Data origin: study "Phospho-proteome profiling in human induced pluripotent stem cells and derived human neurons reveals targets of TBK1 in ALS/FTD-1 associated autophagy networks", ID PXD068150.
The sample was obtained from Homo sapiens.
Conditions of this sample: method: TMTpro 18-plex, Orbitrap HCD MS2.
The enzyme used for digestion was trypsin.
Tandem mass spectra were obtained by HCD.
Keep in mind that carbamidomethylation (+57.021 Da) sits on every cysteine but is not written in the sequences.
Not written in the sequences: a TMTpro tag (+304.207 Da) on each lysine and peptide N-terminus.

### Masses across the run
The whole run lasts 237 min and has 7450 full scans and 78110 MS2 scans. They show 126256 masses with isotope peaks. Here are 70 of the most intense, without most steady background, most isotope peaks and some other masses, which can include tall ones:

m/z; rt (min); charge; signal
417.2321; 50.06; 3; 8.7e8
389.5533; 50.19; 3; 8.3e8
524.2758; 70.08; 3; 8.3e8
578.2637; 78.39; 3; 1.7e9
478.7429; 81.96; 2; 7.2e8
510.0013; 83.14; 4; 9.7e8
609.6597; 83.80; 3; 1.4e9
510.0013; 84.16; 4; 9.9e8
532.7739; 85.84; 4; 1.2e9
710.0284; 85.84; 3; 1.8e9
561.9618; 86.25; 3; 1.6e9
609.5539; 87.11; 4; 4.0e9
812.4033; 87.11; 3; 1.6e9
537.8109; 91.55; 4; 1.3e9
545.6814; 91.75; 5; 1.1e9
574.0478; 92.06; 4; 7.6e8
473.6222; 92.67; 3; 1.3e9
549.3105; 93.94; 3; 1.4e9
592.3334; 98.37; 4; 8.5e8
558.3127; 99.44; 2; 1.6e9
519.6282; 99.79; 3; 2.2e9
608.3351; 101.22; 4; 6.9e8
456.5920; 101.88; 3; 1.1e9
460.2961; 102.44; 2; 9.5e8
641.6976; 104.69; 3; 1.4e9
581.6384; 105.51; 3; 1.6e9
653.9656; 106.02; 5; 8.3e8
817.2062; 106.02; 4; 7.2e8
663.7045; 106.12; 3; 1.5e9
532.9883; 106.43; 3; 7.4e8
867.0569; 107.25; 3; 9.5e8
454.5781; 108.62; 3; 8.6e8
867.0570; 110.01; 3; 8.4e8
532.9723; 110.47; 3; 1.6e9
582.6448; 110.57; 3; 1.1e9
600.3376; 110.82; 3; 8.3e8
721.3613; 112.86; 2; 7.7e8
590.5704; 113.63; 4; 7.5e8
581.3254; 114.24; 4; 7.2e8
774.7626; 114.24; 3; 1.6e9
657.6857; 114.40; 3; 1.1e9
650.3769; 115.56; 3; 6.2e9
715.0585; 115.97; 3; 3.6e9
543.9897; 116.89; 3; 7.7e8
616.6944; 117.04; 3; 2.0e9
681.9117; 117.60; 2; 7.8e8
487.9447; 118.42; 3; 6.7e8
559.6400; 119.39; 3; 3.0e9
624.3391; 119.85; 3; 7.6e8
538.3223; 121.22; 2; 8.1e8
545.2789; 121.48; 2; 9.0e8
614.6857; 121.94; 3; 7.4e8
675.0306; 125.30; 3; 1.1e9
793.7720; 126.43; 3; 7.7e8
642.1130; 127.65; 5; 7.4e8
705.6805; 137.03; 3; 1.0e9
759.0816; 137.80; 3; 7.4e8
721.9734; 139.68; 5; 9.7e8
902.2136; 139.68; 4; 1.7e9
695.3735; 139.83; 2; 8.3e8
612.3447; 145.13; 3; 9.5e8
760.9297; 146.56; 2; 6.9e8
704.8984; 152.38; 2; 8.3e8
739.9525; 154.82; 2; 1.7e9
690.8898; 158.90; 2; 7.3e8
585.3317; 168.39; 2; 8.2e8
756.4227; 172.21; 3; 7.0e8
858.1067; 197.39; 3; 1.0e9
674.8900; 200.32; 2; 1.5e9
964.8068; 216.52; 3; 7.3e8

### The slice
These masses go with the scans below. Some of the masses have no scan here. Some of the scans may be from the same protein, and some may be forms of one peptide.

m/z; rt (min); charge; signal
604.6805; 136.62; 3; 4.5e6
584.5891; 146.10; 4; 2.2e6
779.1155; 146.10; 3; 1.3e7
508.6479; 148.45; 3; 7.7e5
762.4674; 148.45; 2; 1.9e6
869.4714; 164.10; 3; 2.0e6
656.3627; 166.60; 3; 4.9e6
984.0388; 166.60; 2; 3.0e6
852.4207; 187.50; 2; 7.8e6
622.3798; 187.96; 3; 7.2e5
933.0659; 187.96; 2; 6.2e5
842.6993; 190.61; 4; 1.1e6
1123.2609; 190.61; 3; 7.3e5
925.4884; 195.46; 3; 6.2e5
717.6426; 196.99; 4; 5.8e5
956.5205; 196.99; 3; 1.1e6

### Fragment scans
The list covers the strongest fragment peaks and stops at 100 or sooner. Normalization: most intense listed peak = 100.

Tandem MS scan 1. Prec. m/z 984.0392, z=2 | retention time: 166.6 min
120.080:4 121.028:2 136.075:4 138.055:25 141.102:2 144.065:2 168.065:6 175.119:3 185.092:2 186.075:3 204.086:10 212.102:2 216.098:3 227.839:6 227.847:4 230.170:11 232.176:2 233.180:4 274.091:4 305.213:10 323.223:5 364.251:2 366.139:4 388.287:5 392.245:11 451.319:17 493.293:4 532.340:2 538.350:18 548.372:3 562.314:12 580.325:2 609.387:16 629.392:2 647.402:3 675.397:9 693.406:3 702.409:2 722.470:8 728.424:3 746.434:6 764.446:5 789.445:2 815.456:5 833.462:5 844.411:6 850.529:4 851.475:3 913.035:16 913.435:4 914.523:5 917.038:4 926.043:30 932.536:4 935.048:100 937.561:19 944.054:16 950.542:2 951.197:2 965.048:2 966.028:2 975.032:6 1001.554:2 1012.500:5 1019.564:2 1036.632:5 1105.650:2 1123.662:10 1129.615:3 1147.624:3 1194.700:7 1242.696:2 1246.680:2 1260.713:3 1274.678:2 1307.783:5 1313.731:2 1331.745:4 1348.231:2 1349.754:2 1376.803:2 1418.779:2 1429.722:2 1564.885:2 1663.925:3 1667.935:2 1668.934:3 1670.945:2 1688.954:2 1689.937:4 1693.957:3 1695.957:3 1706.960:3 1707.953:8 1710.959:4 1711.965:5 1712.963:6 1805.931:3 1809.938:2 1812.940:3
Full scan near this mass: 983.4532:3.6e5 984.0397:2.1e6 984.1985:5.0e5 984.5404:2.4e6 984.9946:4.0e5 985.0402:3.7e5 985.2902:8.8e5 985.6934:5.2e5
What each peak is:
  216.10 internal SQ
  305.21 intact tag
  364.25 a_1
  392.25 b_1
  451.32 y_1
  493.29 b_2
  538.35 y_2
  562.31 b_3-H3PO4
  609.39 y_3
  675.40 b_4-H3PO4
  722.47 y_4
  746.43 b_5-H3PO4
  833.46 b_6-H3PO4
  844.41 b_5
  850.53 y_5
  913.44 b_6-H2O
  932.54 b_7-H3PO4
  935.05 prec-H3PO4²⁺
  937.56 y_6
  975.03 prec-H2O²⁺
  1012.50 b_7-H2O
  1019.56 b_8-H3PO4
  1036.63 y_7
  1105.65 y_8-H2O
  1123.66 y_8
  1147.62 b_9-H3PO4
  1194.70 y_9
  1260.71 b_10-H3PO4
  1307.78 y_10
  1331.75 b_11-H3PO4
  1376.80 y_11-H3PO4
  1418.78 b_12-H3PO4
  1429.72 b_11
Peptide: STS[+79.9663]LASVSQLASK - 0.99
From: CDKN2A-interacting protein (CDKN2AIP, Q9NXV6)

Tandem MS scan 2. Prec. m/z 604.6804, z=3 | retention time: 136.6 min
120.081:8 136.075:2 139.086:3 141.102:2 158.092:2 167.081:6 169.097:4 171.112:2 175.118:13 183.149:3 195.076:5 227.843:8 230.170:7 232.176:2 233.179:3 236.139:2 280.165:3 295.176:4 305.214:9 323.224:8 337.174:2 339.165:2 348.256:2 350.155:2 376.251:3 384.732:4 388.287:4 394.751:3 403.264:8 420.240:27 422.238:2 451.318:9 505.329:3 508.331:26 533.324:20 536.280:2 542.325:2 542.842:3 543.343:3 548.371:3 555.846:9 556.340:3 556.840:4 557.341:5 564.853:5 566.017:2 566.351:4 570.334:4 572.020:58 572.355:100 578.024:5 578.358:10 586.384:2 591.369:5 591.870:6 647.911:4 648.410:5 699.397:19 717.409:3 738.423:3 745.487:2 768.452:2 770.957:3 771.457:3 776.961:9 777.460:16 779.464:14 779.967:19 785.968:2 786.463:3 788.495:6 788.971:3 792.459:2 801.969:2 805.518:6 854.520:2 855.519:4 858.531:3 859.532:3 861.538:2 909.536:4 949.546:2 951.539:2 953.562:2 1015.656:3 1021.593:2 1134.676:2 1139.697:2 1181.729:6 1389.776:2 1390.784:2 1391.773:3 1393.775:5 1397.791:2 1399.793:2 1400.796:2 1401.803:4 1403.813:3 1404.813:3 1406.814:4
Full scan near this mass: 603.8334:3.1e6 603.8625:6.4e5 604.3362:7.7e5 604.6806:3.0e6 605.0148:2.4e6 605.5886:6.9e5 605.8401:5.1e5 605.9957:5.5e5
What each peak is:
  158.09 y_1-NH3
  175.12 y_1
  305.21 intact tag
  394.75 y_4-NH3²⁺
  403.26 y_4²⁺
  420.24 b_1
  505.33 a_2
  508.33 y_6²⁺
  533.32 b_2
  542.84 y_7-H3PO4²⁺
  543.34 y_7-H3PO4²⁺ M+1
  572.02 prec-H3PO4³⁺
  572.36 prec-H3PO4³⁺ M+1
  591.37 y_8-H3PO4²⁺
  591.87 y_8-H3PO4²⁺ M+1
  647.91 y_9-H3PO4²⁺
  648.41 y_9-H3PO4²⁺ M+1
  699.40 b_4-H3PO4
  788.50 y_4-NH3
  805.52 y_4
  909.54 b_6-H3PO4
  1015.66 y_6
  1181.73 y_8-H3PO4
Peptide: DLPS[+79.9663]PLPTKR - 0.85; or something unlisted - 0.15
From: Cold shock domain-containing protein C2 (CSDC2, Q9Y534)

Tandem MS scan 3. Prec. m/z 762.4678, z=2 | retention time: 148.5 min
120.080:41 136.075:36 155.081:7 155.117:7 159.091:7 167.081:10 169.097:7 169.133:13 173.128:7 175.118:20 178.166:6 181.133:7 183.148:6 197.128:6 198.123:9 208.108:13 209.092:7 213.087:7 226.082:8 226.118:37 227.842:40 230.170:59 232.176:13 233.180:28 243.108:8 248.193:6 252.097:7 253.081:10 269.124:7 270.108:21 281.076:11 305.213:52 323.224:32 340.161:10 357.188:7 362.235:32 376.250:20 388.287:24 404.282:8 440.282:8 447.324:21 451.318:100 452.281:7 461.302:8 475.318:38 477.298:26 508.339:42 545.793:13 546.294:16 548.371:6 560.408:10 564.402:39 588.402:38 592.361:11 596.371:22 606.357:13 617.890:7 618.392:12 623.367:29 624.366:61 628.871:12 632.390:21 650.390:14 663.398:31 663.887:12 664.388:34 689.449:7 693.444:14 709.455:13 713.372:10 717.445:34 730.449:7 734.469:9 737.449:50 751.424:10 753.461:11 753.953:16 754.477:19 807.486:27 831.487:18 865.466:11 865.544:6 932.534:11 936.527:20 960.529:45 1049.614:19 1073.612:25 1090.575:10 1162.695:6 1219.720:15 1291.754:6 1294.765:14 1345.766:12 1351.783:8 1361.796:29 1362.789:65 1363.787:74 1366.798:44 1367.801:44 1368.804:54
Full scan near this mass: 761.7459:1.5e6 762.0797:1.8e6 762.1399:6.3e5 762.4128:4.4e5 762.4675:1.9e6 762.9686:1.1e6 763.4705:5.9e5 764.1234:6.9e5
What each peak is:
  305.21 intact tag
  362.24 b_1
  447.32 a_2
  451.32 y_1
  475.32 b_2
  560.41 a_3
  564.40 y_2
  588.40 b_3
  689.45 a_4
  693.44 y_3
  717.45 b_4
  753.46 prec-H2O²⁺
  753.95 prec-NH3²⁺
  807.49 y_4
  831.49 b_5
  932.53 a_6
  936.53 y_5
  960.53 b_6
  1049.61 y_6
  1073.61 b_7
  1162.70 y_7
Peptide: GLLENELK - 0.99
From: LIM and cysteine-rich domains protein 1 (LMCD1, Q9NZU5)

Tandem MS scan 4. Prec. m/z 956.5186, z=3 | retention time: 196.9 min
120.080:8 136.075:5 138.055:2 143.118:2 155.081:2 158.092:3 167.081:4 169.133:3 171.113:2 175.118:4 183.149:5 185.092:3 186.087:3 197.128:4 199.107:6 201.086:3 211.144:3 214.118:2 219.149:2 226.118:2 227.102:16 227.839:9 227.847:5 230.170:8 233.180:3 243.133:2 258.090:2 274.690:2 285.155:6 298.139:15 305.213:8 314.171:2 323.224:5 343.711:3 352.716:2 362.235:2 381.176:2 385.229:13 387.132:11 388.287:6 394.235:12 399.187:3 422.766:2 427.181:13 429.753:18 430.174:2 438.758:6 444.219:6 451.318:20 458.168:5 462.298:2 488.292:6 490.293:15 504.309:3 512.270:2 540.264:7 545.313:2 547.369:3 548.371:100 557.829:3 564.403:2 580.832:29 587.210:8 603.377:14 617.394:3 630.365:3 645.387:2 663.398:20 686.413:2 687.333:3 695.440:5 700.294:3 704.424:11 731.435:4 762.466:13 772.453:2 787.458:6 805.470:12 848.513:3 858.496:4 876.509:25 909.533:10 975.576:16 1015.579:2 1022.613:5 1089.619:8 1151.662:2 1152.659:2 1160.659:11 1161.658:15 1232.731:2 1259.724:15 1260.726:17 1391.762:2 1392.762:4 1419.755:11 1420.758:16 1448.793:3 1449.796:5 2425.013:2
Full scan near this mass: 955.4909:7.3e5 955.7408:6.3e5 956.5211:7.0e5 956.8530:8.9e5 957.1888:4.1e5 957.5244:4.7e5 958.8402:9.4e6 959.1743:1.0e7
What each peak is:
  120.08 Imm-F
  143.12 internal AV-CO
  158.09 internal NA-CO
  171.11 internal AV
  186.09 internal NA
  199.11 internal PE-CO
  201.09 internal EA
  214.12 internal VN
  227.10 internal PE
  243.13 internal EL
  258.09 internal CP
  274.69 y_2²⁺
  285.16 internal AVN
  298.14 internal PEA
  305.21 intact tag
  314.17 internal AEL
  362.24 b_1
  387.13 internal CPE
  427.18 internal PEAE
  451.32 y_1
  458.17 internal CPEA
  462.30 a_2
  490.29 b_2
  540.26 internal PEAEL
  548.37 y_2
  603.38 b_3
  645.39 y_3-H2O
  663.40 y_3
  686.41 b_4-H2O
  687.33 internal PEAELF
  704.42 b_4
  762.47 y_4
  787.46 b_5-H2O
  805.47 b_5
  848.51 a_6
  858.50 b_6-H2O
  876.51 b_6
  909.53 y_5
  975.58 b_7
  1022.61 y_6
  1089.62 b_8
  1151.66 y_7
  1152.66 y_7 M+1
  1160.66 b_9
  1161.66 b_9 M+1
  1259.72 b_10
  1260.73 b_10 M+1
  1391.76 a_11
  1392.76 a_11 M+1
  1419.76 b_11
  1420.76 b_11 M+1
  1448.79 y_10
  1449.80 y_10 M+1
Peptide: GQLTTAVNAVCPEAELFVDPK - 0.99
From: Probable ATP-dependent RNA helicase DHX37 (DHX37, Q8IY37)

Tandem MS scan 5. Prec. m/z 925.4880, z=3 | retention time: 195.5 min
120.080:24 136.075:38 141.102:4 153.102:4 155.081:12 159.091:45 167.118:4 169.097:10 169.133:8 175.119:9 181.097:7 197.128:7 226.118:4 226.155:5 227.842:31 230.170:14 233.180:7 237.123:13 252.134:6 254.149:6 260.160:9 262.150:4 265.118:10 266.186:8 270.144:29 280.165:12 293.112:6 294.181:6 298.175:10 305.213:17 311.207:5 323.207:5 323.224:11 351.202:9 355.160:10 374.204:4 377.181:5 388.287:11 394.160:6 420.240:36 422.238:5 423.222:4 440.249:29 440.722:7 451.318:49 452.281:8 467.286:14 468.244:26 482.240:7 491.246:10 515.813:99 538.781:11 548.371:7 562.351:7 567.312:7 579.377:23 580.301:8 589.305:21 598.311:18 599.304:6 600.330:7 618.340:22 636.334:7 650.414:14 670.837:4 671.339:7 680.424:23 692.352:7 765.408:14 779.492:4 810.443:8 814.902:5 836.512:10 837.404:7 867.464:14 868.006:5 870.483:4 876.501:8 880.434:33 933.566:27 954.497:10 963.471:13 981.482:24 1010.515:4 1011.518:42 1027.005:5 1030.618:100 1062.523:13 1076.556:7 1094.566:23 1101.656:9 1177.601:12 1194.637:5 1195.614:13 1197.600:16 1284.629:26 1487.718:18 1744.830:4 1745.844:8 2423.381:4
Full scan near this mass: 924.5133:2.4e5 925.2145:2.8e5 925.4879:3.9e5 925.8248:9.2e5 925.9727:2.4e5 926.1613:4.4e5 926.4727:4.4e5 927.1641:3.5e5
What each peak is:
  120.08 Imm-F
  136.08 Imm-Y
  141.10 internal AP-CO
  155.08 internal PG
  159.09 Imm-W
  169.10 internal AP
  237.12 internal TY-CO
  252.13 internal PPG
  254.15 internal PGV
  265.12 internal TY
  293.11 internal YE
  305.21 intact tag
  351.20 internal PPGV
  394.16 internal TYE
  420.24 b_1
  451.32 y_1
  467.29 y_6²⁺
  515.81 y_7²⁺
  562.35 y_2-NH3
  579.38 y_2
  600.33 b_3-H2O
  618.34 b_3
  680.42 y_3
  765.41 b_4
  779.49 y_4
  836.51 y_5
  880.43 b_5
  933.57 y_6
  963.47 b_6-H2O
  981.48 b_6
  1030.62 y_7
  1076.56 b_7-H2O
  1094.57 b_7
  1101.66 y_8
  1177.60 b_8-H2O
  1195.61 b_8
  1487.72 b_10
  1744.83 b_12
  1745.84 b_12 M+1
Peptide: DPTFDTITYEWAPPGVTQK - 0.99
From: LIM and cysteine-rich domains protein 1 (LMCD1, Q9NZU5)

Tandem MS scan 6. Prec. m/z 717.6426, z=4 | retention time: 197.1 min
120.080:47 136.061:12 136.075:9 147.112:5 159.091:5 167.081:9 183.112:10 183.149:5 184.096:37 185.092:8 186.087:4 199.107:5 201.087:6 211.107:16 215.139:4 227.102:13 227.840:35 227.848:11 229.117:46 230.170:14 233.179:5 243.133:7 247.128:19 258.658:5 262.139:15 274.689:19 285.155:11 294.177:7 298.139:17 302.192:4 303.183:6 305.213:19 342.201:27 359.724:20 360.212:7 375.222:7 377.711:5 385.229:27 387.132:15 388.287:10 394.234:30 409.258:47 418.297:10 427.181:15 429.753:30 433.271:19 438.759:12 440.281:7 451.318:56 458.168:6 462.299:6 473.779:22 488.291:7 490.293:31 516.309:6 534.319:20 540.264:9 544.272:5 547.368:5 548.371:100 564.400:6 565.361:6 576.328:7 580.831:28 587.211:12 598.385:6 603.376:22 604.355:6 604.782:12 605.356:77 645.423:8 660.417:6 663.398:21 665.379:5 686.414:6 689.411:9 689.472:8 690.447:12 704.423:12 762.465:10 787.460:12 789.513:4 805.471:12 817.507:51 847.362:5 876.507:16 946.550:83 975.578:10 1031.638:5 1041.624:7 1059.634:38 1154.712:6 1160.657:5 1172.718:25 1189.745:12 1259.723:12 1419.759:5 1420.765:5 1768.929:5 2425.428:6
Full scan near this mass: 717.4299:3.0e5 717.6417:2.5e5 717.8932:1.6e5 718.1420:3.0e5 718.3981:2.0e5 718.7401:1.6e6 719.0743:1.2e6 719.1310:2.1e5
Same neutral mass as scan 4, at another charge and at about the same time. Shared peaks include that scan's b_9, b_10, b_11, y_1, y_2, y_2²⁺, y_3 and y_4.
What each peak is:
  120.08 Imm-F
  274.69 y_2²⁺
  285.16 internal AVN
  298.14 internal PEA
  305.21 intact tag
  387.13 internal CPE
  427.18 internal PEAE
  451.32 y_1
  458.17 internal CPEA
  462.30 a_2
  490.29 b_2
  540.26 internal PEAEL
  548.37 y_2
  576.33 y_7²⁺
  603.38 b_3
  663.40 y_3
  686.41 b_4-H2O
  704.42 b_4
  762.47 y_4
  787.46 b_5-H2O
  805.47 b_5
  876.51 b_6
  975.58 b_7
  1160.66 b_9
  1259.72 b_10
  1419.76 b_11
  1420.77 b_11 M+1
Peptide: GQLTTAVNAVCPEAELFVDPK - 0.99
From: Probable ATP-dependent RNA helicase DHX37 (DHX37, Q8IY37)

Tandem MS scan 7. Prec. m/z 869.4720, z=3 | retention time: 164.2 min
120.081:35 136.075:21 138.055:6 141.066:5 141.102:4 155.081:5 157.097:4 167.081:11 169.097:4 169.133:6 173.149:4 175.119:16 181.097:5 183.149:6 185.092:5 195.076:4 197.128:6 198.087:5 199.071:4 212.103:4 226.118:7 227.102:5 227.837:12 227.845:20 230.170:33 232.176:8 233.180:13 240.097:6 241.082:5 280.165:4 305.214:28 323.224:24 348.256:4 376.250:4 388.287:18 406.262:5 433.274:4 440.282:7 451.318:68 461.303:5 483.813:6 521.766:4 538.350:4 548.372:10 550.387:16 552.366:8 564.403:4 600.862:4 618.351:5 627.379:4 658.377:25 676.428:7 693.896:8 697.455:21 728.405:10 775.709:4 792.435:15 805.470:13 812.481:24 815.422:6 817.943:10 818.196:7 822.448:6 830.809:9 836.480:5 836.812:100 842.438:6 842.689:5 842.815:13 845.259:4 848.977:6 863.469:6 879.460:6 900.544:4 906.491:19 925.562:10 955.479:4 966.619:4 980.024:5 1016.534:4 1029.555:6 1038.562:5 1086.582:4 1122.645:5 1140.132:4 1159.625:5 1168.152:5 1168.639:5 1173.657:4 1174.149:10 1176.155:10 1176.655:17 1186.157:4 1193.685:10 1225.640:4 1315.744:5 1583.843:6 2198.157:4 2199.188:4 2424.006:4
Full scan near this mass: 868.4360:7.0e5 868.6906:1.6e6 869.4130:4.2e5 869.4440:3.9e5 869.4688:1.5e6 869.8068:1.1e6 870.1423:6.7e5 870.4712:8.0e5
What each peak is:
  120.08 Imm-F
  305.21 intact tag
  406.26 b_1
  451.32 y_1
  483.81 b_3²⁺
  550.39 y_2
  600.86 b_5²⁺
  658.38 b_6²⁺
  693.90 b_7²⁺
  697.46 y_3
  728.41 b_8-H3PO4²⁺
  792.44 b_9-H3PO4²⁺
  812.48 y_4
  836.81 prec-H3PO4³⁺
  848.98 b_10-H3PO4²⁺
  863.47 prec-H2O³⁺
  906.49 b_11-H3PO4²⁺
  925.56 y_5
  955.48 b_11²⁺
  966.62 b_3
  980.02 b_12-H3PO4²⁺
  1029.56 b_13-H3PO4²⁺
  1122.65 y_7-H3PO4
  1193.69 y_8-H3PO4
  1315.74 b_6
Peptide: TKQFSDAS[+79.9663]QLDFVK - 0.99
From: Partitioning defective 3 homolog (PARD3, Q8TEW0)

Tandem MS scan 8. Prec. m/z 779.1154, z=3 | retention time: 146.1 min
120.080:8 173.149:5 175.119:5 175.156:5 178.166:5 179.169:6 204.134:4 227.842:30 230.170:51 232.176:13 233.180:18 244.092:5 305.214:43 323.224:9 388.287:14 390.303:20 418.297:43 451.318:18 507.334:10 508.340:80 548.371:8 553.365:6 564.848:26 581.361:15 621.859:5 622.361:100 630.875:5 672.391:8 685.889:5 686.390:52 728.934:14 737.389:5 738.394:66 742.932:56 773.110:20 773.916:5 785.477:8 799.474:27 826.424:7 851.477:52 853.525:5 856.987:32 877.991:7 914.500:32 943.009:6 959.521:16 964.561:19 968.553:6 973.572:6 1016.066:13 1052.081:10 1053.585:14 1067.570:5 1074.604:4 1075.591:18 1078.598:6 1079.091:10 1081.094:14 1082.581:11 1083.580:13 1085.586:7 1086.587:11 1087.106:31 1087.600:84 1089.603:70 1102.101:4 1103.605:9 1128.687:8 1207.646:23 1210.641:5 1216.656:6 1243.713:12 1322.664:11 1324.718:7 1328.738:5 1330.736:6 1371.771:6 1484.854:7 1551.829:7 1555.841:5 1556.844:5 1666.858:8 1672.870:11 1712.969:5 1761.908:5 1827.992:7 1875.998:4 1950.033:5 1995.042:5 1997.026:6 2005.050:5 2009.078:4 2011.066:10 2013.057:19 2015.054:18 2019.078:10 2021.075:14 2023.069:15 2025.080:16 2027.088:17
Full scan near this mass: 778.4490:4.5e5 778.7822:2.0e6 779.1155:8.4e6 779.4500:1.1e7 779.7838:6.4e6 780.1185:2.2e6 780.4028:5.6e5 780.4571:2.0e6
What each peak is:
  244.09 internal DQ
  305.21 intact tag
  390.30 a_1
  418.30 b_1
  451.32 y_1
  507.33 b_3²⁺
  508.34 y_2
  553.37 a_2
  564.85 b_4²⁺
  581.36 b_2
  622.36 b_5²⁺
  686.39 b_6²⁺
  738.39 y_4
  742.93 b_7²⁺
  773.11 prec-H2O³⁺
  799.47 b_8²⁺
  826.42 internal YKDD
  851.48 y_5
  856.99 b_9²⁺
  877.99 y_10²⁺
  914.50 b_10²⁺
  943.01 b_11²⁺
  959.52 y_11²⁺
  964.56 y_6
  1074.60 y_7-H2O
  1075.59 y_7-NH3
  1128.69 b_4
  1207.65 y_8
  1243.71 b_5
  1322.66 y_9
  1371.77 b_6
  1484.85 b_7
  1712.97 b_9
  1827.99 b_10
Peptide: LYKDDQLLDDGK - 0.99
From: Elongin-B (ELOB, Q15370)

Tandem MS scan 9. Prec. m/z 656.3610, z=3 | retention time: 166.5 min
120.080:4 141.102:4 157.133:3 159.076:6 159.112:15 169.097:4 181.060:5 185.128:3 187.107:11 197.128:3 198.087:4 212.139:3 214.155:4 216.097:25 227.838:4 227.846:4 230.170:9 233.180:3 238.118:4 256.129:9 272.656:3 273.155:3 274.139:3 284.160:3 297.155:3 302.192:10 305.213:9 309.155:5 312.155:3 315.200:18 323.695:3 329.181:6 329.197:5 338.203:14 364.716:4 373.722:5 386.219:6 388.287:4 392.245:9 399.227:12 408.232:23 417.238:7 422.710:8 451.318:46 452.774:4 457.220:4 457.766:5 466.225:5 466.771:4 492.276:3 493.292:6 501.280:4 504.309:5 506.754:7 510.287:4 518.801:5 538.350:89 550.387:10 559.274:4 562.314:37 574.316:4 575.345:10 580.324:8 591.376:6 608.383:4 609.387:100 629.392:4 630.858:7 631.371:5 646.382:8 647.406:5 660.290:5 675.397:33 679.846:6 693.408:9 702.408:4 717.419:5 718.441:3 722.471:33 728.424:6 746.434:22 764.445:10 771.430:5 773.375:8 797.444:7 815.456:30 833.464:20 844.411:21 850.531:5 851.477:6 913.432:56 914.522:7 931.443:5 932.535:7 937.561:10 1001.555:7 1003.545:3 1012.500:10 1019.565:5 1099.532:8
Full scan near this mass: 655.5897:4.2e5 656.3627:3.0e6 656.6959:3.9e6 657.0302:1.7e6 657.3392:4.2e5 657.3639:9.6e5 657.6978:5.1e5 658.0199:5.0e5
Same neutral mass as scan 1, in a different charge state and at about the same time. Shared peaks include scan 1's b_2, b_5, y_1, y_2, y_3, y_4, y_5 and y_6.
What each peak is:
  157.13 internal LA-CO
  159.08 internal AS
  159.11 internal SV-CO
  169.10 internal SV-H2O
  185.13 internal LA
  187.11 internal SV
  198.09 internal SQ-H2O
  216.10 internal SQ
  256.13 internal SVS-H2O
  274.14 internal SVS
  305.21 intact tag
  329.18 internal SQL
  392.25 b_1
  451.32 y_1
  493.29 b_2
  538.35 y_2
  562.31 b_3-H3PO4
  591.38 y_3-H2O
  609.39 y_3
  660.29 b_3
  675.40 b_4-H3PO4
  722.47 y_4
  746.43 b_5-H3PO4
  773.38 b_4
  833.46 b_6-H3PO4
  844.41 b_5
  850.53 y_5
  913.43 b_6-H2O
  931.44 b_6
  932.54 b_7-H3PO4
  937.56 y_6
  1012.50 b_7-H2O
  1019.57 b_8-H3PO4
  1099.53 b_8-H2O
Peptide: STS[+79.9663]LASVSQLASK - 0.95
From: CDKN2A-interacting protein (CDKN2AIP, Q9NXV6)

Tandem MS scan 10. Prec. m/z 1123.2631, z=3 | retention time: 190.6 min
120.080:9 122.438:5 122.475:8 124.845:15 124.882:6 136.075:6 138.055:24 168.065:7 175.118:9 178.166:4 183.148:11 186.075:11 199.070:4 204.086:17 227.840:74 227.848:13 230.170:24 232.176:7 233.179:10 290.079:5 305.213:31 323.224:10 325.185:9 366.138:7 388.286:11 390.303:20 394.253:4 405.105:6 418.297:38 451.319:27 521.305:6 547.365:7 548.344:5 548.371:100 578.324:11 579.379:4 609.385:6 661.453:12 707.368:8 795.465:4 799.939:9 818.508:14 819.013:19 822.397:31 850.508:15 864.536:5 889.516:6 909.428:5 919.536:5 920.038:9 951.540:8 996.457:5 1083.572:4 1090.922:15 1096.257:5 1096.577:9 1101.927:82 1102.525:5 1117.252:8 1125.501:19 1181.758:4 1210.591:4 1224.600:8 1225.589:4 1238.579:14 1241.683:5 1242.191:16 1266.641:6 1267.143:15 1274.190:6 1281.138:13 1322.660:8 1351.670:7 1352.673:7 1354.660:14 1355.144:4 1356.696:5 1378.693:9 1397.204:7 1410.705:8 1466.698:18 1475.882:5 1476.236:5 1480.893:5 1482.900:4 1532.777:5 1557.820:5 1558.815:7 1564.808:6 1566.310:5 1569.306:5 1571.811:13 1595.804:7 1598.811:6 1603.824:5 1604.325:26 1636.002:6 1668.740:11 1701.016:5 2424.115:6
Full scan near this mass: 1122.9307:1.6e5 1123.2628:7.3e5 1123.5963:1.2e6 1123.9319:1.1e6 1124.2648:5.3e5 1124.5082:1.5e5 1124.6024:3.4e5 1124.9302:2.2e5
What each peak is:
  305.21 intact tag
  325.19 internal PLN
  390.30 a_1
  405.11 internal CED
  418.30 b_1
  451.32 y_1
  548.37 y_2
  578.32 b_2
  661.45 y_3
  707.37 b_3
  818.51 y_12-CH4SO²⁺
  819.01 y_12-CH4SO²⁺ M+1
  822.40 b_4
  850.51 y_12²⁺
  909.43 b_5
  919.54 y_14-CH4SO²⁺
  920.04 y_14-CH4SO²⁺ M+1
  951.54 y_14²⁺
  996.46 b_6
  1101.93 prec-CH4SO³⁺
  1117.25 prec-H2O³⁺
  1125.50 b_7
  1181.76 y_8-CH4SO
  1210.59 a_8
  1238.58 b_8
  1351.67 b_9
  1352.67 b_9 M+1
  1410.71 b_22²⁺
  1466.70 b_10
  1668.74 b_12
Peptide: ICEDSSELLDSDALNRPLNIM[+15.9949]IPK - 0.99
From: Transportin-2 (TNPO2, O14787)

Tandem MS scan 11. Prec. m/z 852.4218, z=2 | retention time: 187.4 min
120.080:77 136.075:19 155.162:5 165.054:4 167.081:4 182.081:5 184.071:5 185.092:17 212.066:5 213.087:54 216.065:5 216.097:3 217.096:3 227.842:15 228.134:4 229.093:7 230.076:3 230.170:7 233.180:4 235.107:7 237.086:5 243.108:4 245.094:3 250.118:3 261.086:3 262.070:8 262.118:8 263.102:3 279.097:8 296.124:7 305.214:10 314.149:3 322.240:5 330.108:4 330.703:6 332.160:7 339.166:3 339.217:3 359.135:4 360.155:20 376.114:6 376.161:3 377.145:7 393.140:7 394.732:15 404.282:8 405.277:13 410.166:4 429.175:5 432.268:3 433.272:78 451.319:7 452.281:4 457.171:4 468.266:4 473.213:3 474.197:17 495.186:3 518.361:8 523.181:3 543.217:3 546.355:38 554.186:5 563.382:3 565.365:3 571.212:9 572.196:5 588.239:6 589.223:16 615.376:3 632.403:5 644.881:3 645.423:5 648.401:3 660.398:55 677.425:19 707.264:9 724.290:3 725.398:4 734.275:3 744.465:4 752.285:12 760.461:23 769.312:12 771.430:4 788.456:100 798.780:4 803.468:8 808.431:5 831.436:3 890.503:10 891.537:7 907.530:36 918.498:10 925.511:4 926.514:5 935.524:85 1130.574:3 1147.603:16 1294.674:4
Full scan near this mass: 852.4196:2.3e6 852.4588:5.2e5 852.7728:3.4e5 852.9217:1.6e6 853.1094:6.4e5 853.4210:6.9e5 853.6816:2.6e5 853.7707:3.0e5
What each peak is:
  120.08 Imm-F
  136.08 Imm-Y
  182.08 y_1
  185.09 internal PD-CO
  213.09 internal PD
  228.13 internal LN
  229.09 internal NN
  235.11 internal DF-CO
  243.11 internal NQ
  262.12 internal FN
  263.10 internal DF
  279.10 y_2-NH3
  296.12 y_2
  305.21 intact tag
  360.16 internal FPD
  376.16 internal FNN
  377.15 internal DFN
  393.14 y_3-NH3
  405.28 a_1
  410.17 y_3
  433.27 b_1
  474.20 internal PDFN
  518.36 a_2
  546.36 b_2
  588.24 internal PDFNN
  632.40 a_3
  660.40 b_3
  752.29 y_6-NH3
  760.46 a_4
  769.31 y_6
  771.43 b_4-NH3
  788.46 b_4
  907.53 a_5
  918.50 b_5-NH3
  935.52 b_5
  1130.57 b_7-NH3
  1147.60 b_7
  1294.67 b_8
Peptide: QLNQFPDFNNY - 0.99
From: Transportin-2 (TNPO2, O14787)

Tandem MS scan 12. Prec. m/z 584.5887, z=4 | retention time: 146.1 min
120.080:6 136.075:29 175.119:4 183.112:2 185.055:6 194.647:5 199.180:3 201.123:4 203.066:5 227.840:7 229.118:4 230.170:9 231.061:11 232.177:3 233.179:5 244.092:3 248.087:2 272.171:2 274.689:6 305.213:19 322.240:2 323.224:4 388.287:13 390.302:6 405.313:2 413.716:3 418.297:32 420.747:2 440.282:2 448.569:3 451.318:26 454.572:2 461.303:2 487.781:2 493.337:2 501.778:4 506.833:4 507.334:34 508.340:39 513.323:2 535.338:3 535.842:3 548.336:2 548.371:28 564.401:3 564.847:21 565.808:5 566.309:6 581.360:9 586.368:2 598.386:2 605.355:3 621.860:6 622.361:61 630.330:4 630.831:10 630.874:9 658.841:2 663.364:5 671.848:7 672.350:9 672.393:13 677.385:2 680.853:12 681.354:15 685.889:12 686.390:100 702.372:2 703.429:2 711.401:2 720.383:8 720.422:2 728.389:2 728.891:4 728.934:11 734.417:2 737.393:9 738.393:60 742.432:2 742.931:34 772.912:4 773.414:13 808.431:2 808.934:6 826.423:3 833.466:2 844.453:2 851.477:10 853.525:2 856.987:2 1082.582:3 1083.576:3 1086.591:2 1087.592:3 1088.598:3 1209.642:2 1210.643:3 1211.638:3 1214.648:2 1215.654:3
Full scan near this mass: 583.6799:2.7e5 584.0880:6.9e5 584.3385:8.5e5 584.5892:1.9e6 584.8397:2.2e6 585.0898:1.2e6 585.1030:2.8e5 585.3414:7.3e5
The same neutral mass as scan 8, in a different charge state and at about the same time. Shared peaks include scan 8's b_5²⁺, b_6²⁺, b_7²⁺, b_9²⁺, y_1, y_2, y_4 and y_5.
What each peak is:
  136.08 Imm-Y
  201.12 internal LD-CO
  203.07 internal DD-CO
  229.12 internal LD
  231.06 internal DD
  244.09 internal DQ
  305.21 intact tag
  390.30 a_1
  418.30 b_1
  451.32 y_1
  507.33 b_3²⁺
  508.34 y_2
  548.34 internal KD
  564.85 b_4²⁺
  581.36 b_2
  605.36 y_3-H2O
  622.36 b_5²⁺
  663.36 internal KDD
  677.39 b_6-H2O²⁺
  686.39 b_6²⁺
  711.40 internal YKD
  720.38 y_4-H2O
  734.42 b_7-NH3²⁺
  738.39 y_4
  742.93 b_7²⁺
  826.42 internal YKDD
  833.47 y_5-H2O
  851.48 y_5
  856.99 b_9²⁺
Peptide: LYKDDQLLDDGK - 0.99
From: Elongin-B (ELOB, Q15370)

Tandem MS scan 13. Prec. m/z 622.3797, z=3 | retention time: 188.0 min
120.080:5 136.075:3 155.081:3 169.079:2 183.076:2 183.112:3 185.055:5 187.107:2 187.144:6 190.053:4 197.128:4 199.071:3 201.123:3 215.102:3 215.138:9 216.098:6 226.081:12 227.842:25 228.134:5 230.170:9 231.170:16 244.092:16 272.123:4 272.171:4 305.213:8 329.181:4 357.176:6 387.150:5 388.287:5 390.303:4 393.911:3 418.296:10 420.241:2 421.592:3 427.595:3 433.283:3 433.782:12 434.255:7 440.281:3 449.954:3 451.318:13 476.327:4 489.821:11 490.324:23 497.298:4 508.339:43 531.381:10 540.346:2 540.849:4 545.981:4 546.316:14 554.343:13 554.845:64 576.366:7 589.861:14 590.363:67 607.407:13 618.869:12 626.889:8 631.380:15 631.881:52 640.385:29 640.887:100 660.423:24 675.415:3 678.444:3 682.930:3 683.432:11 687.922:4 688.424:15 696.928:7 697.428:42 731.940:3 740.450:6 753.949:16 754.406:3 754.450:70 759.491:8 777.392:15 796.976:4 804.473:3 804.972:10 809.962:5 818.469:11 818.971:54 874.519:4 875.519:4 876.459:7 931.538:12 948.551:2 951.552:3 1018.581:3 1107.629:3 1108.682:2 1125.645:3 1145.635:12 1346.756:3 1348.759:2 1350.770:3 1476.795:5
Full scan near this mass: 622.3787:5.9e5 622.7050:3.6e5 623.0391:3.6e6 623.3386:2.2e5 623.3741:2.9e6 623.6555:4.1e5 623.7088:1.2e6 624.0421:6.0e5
What each peak is:
  305.21 intact tag
  390.30 a_1
  418.30 b_1
  451.32 y_1
  508.34 y_2
  531.38 b_2
  607.41 y_3
  660.42 b_3
  759.49 b_4
  874.52 b_5
  875.52 b_5 M+1
  931.54 b_6
  1145.64 b_8
Peptide: LIEVN[+0.9840]GVDLVGK - 0.90
From: Partitioning defective 3 homolog (PARD3, Q8TEW0)

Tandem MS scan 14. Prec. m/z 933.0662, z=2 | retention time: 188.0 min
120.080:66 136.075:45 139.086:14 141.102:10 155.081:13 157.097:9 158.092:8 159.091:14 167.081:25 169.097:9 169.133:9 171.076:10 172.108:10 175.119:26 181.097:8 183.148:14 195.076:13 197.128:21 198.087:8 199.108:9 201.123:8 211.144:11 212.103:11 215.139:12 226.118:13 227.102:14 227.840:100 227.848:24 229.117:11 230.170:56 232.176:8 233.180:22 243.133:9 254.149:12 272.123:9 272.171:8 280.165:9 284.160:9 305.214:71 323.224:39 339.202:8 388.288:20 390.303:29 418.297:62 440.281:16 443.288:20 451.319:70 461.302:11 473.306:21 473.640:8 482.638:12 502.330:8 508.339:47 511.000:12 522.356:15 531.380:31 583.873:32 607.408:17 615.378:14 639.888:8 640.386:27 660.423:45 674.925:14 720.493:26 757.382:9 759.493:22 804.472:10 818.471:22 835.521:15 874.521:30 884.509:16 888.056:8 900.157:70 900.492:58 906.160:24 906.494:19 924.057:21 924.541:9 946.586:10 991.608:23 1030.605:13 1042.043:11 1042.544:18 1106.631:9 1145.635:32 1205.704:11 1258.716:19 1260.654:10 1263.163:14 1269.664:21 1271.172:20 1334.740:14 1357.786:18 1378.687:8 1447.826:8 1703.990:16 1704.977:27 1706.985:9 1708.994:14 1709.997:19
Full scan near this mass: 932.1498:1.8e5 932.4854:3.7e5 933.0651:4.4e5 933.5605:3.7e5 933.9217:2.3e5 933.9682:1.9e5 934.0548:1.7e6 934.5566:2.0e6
The same neutral mass as scan 13, at another charge and at about the same time. Recurring here: scan 13's b_2, b_3, b_4, b_5, b_8, y_1, y_2 and y_3.
What each peak is:
  272.12 internal VN[+0.9840]G
  305.21 intact tag
  390.30 a_1
  418.30 b_1
  451.32 y_1
  508.34 y_2
  531.38 b_2
  607.41 y_3
  660.42 b_3
  720.49 y_4
  759.49 b_4
  835.52 y_5
  874.52 b_5
  924.06 prec-H2O²⁺
  924.54 prec-NH3²⁺
  991.61 y_7
  1030.61 b_7
  1106.63 y_8
  1145.64 b_8
  1205.70 y_9
  1258.72 b_9
  1334.74 y_10
  1357.79 b_10
  1447.83 y_11
Peptide: LIEVN[+0.9840]GVDLVGK - 0.99
From: Partitioning defective 3 homolog (PARD3, Q8TEW0)

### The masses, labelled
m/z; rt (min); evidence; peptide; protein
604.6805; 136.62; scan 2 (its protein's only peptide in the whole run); DLPS[+79.9663]PLPTKR; CSDC2 (rests on one peptide)
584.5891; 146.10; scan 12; LYKDDQLLDDGK; ELOB
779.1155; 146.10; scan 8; LYKDDQLLDDGK; ELOB
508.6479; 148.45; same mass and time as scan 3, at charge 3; GLLENELK; LMCD1
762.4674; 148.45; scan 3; GLLENELK; LMCD1
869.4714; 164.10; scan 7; TKQFSDAS[+79.9663]QLDFVK; PARD3
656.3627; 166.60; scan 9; STS[+79.9663]LASVSQLASK; CDKN2AIP
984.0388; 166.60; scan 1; STS[+79.9663]LASVSQLASK; CDKN2AIP
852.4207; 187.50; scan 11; QLNQFPDFNNY; TNPO2
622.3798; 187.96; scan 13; LIEVN[+0.9840]GVDLVGK; PARD3
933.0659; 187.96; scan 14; LIEVN[+0.9840]GVDLVGK; PARD3
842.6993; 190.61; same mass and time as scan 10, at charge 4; ICEDSSELLDSDALNRPLNIM[+15.9949]IPK; TNPO2
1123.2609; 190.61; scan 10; ICEDSSELLDSDALNRPLNIM[+15.9949]IPK; TNPO2
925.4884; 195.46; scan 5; DPTFDTITYEWAPPGVTQK; LMCD1
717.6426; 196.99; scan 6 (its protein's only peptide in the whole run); GQLTTAVNAVCPEAELFVDPK; DHX37 (rests on one peptide)
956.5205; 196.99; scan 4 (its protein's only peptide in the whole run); GQLTTAVNAVCPEAELFVDPK; DHX37 (rests on one peptide)

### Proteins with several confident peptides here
- Scans 3 and 5: 2 peptides of LIM and cysteine-rich domains protein 1 (LMCD1, Q9NZU5). These scans cover residues 110-128 and 173-180 of its 365 residues.
- Scans 7, 13 and 14: 2 peptides of Partitioning defective 3 homolog (PARD3, Q8TEW0). These scans cover residues 511-522 and 833-846 of its 1356 residues.
- Scans 10 and 11: 2 peptides of Transportin-2 (TNPO2, O14787). These scans cover residues 37-47 and 153-176 of its 897 residues.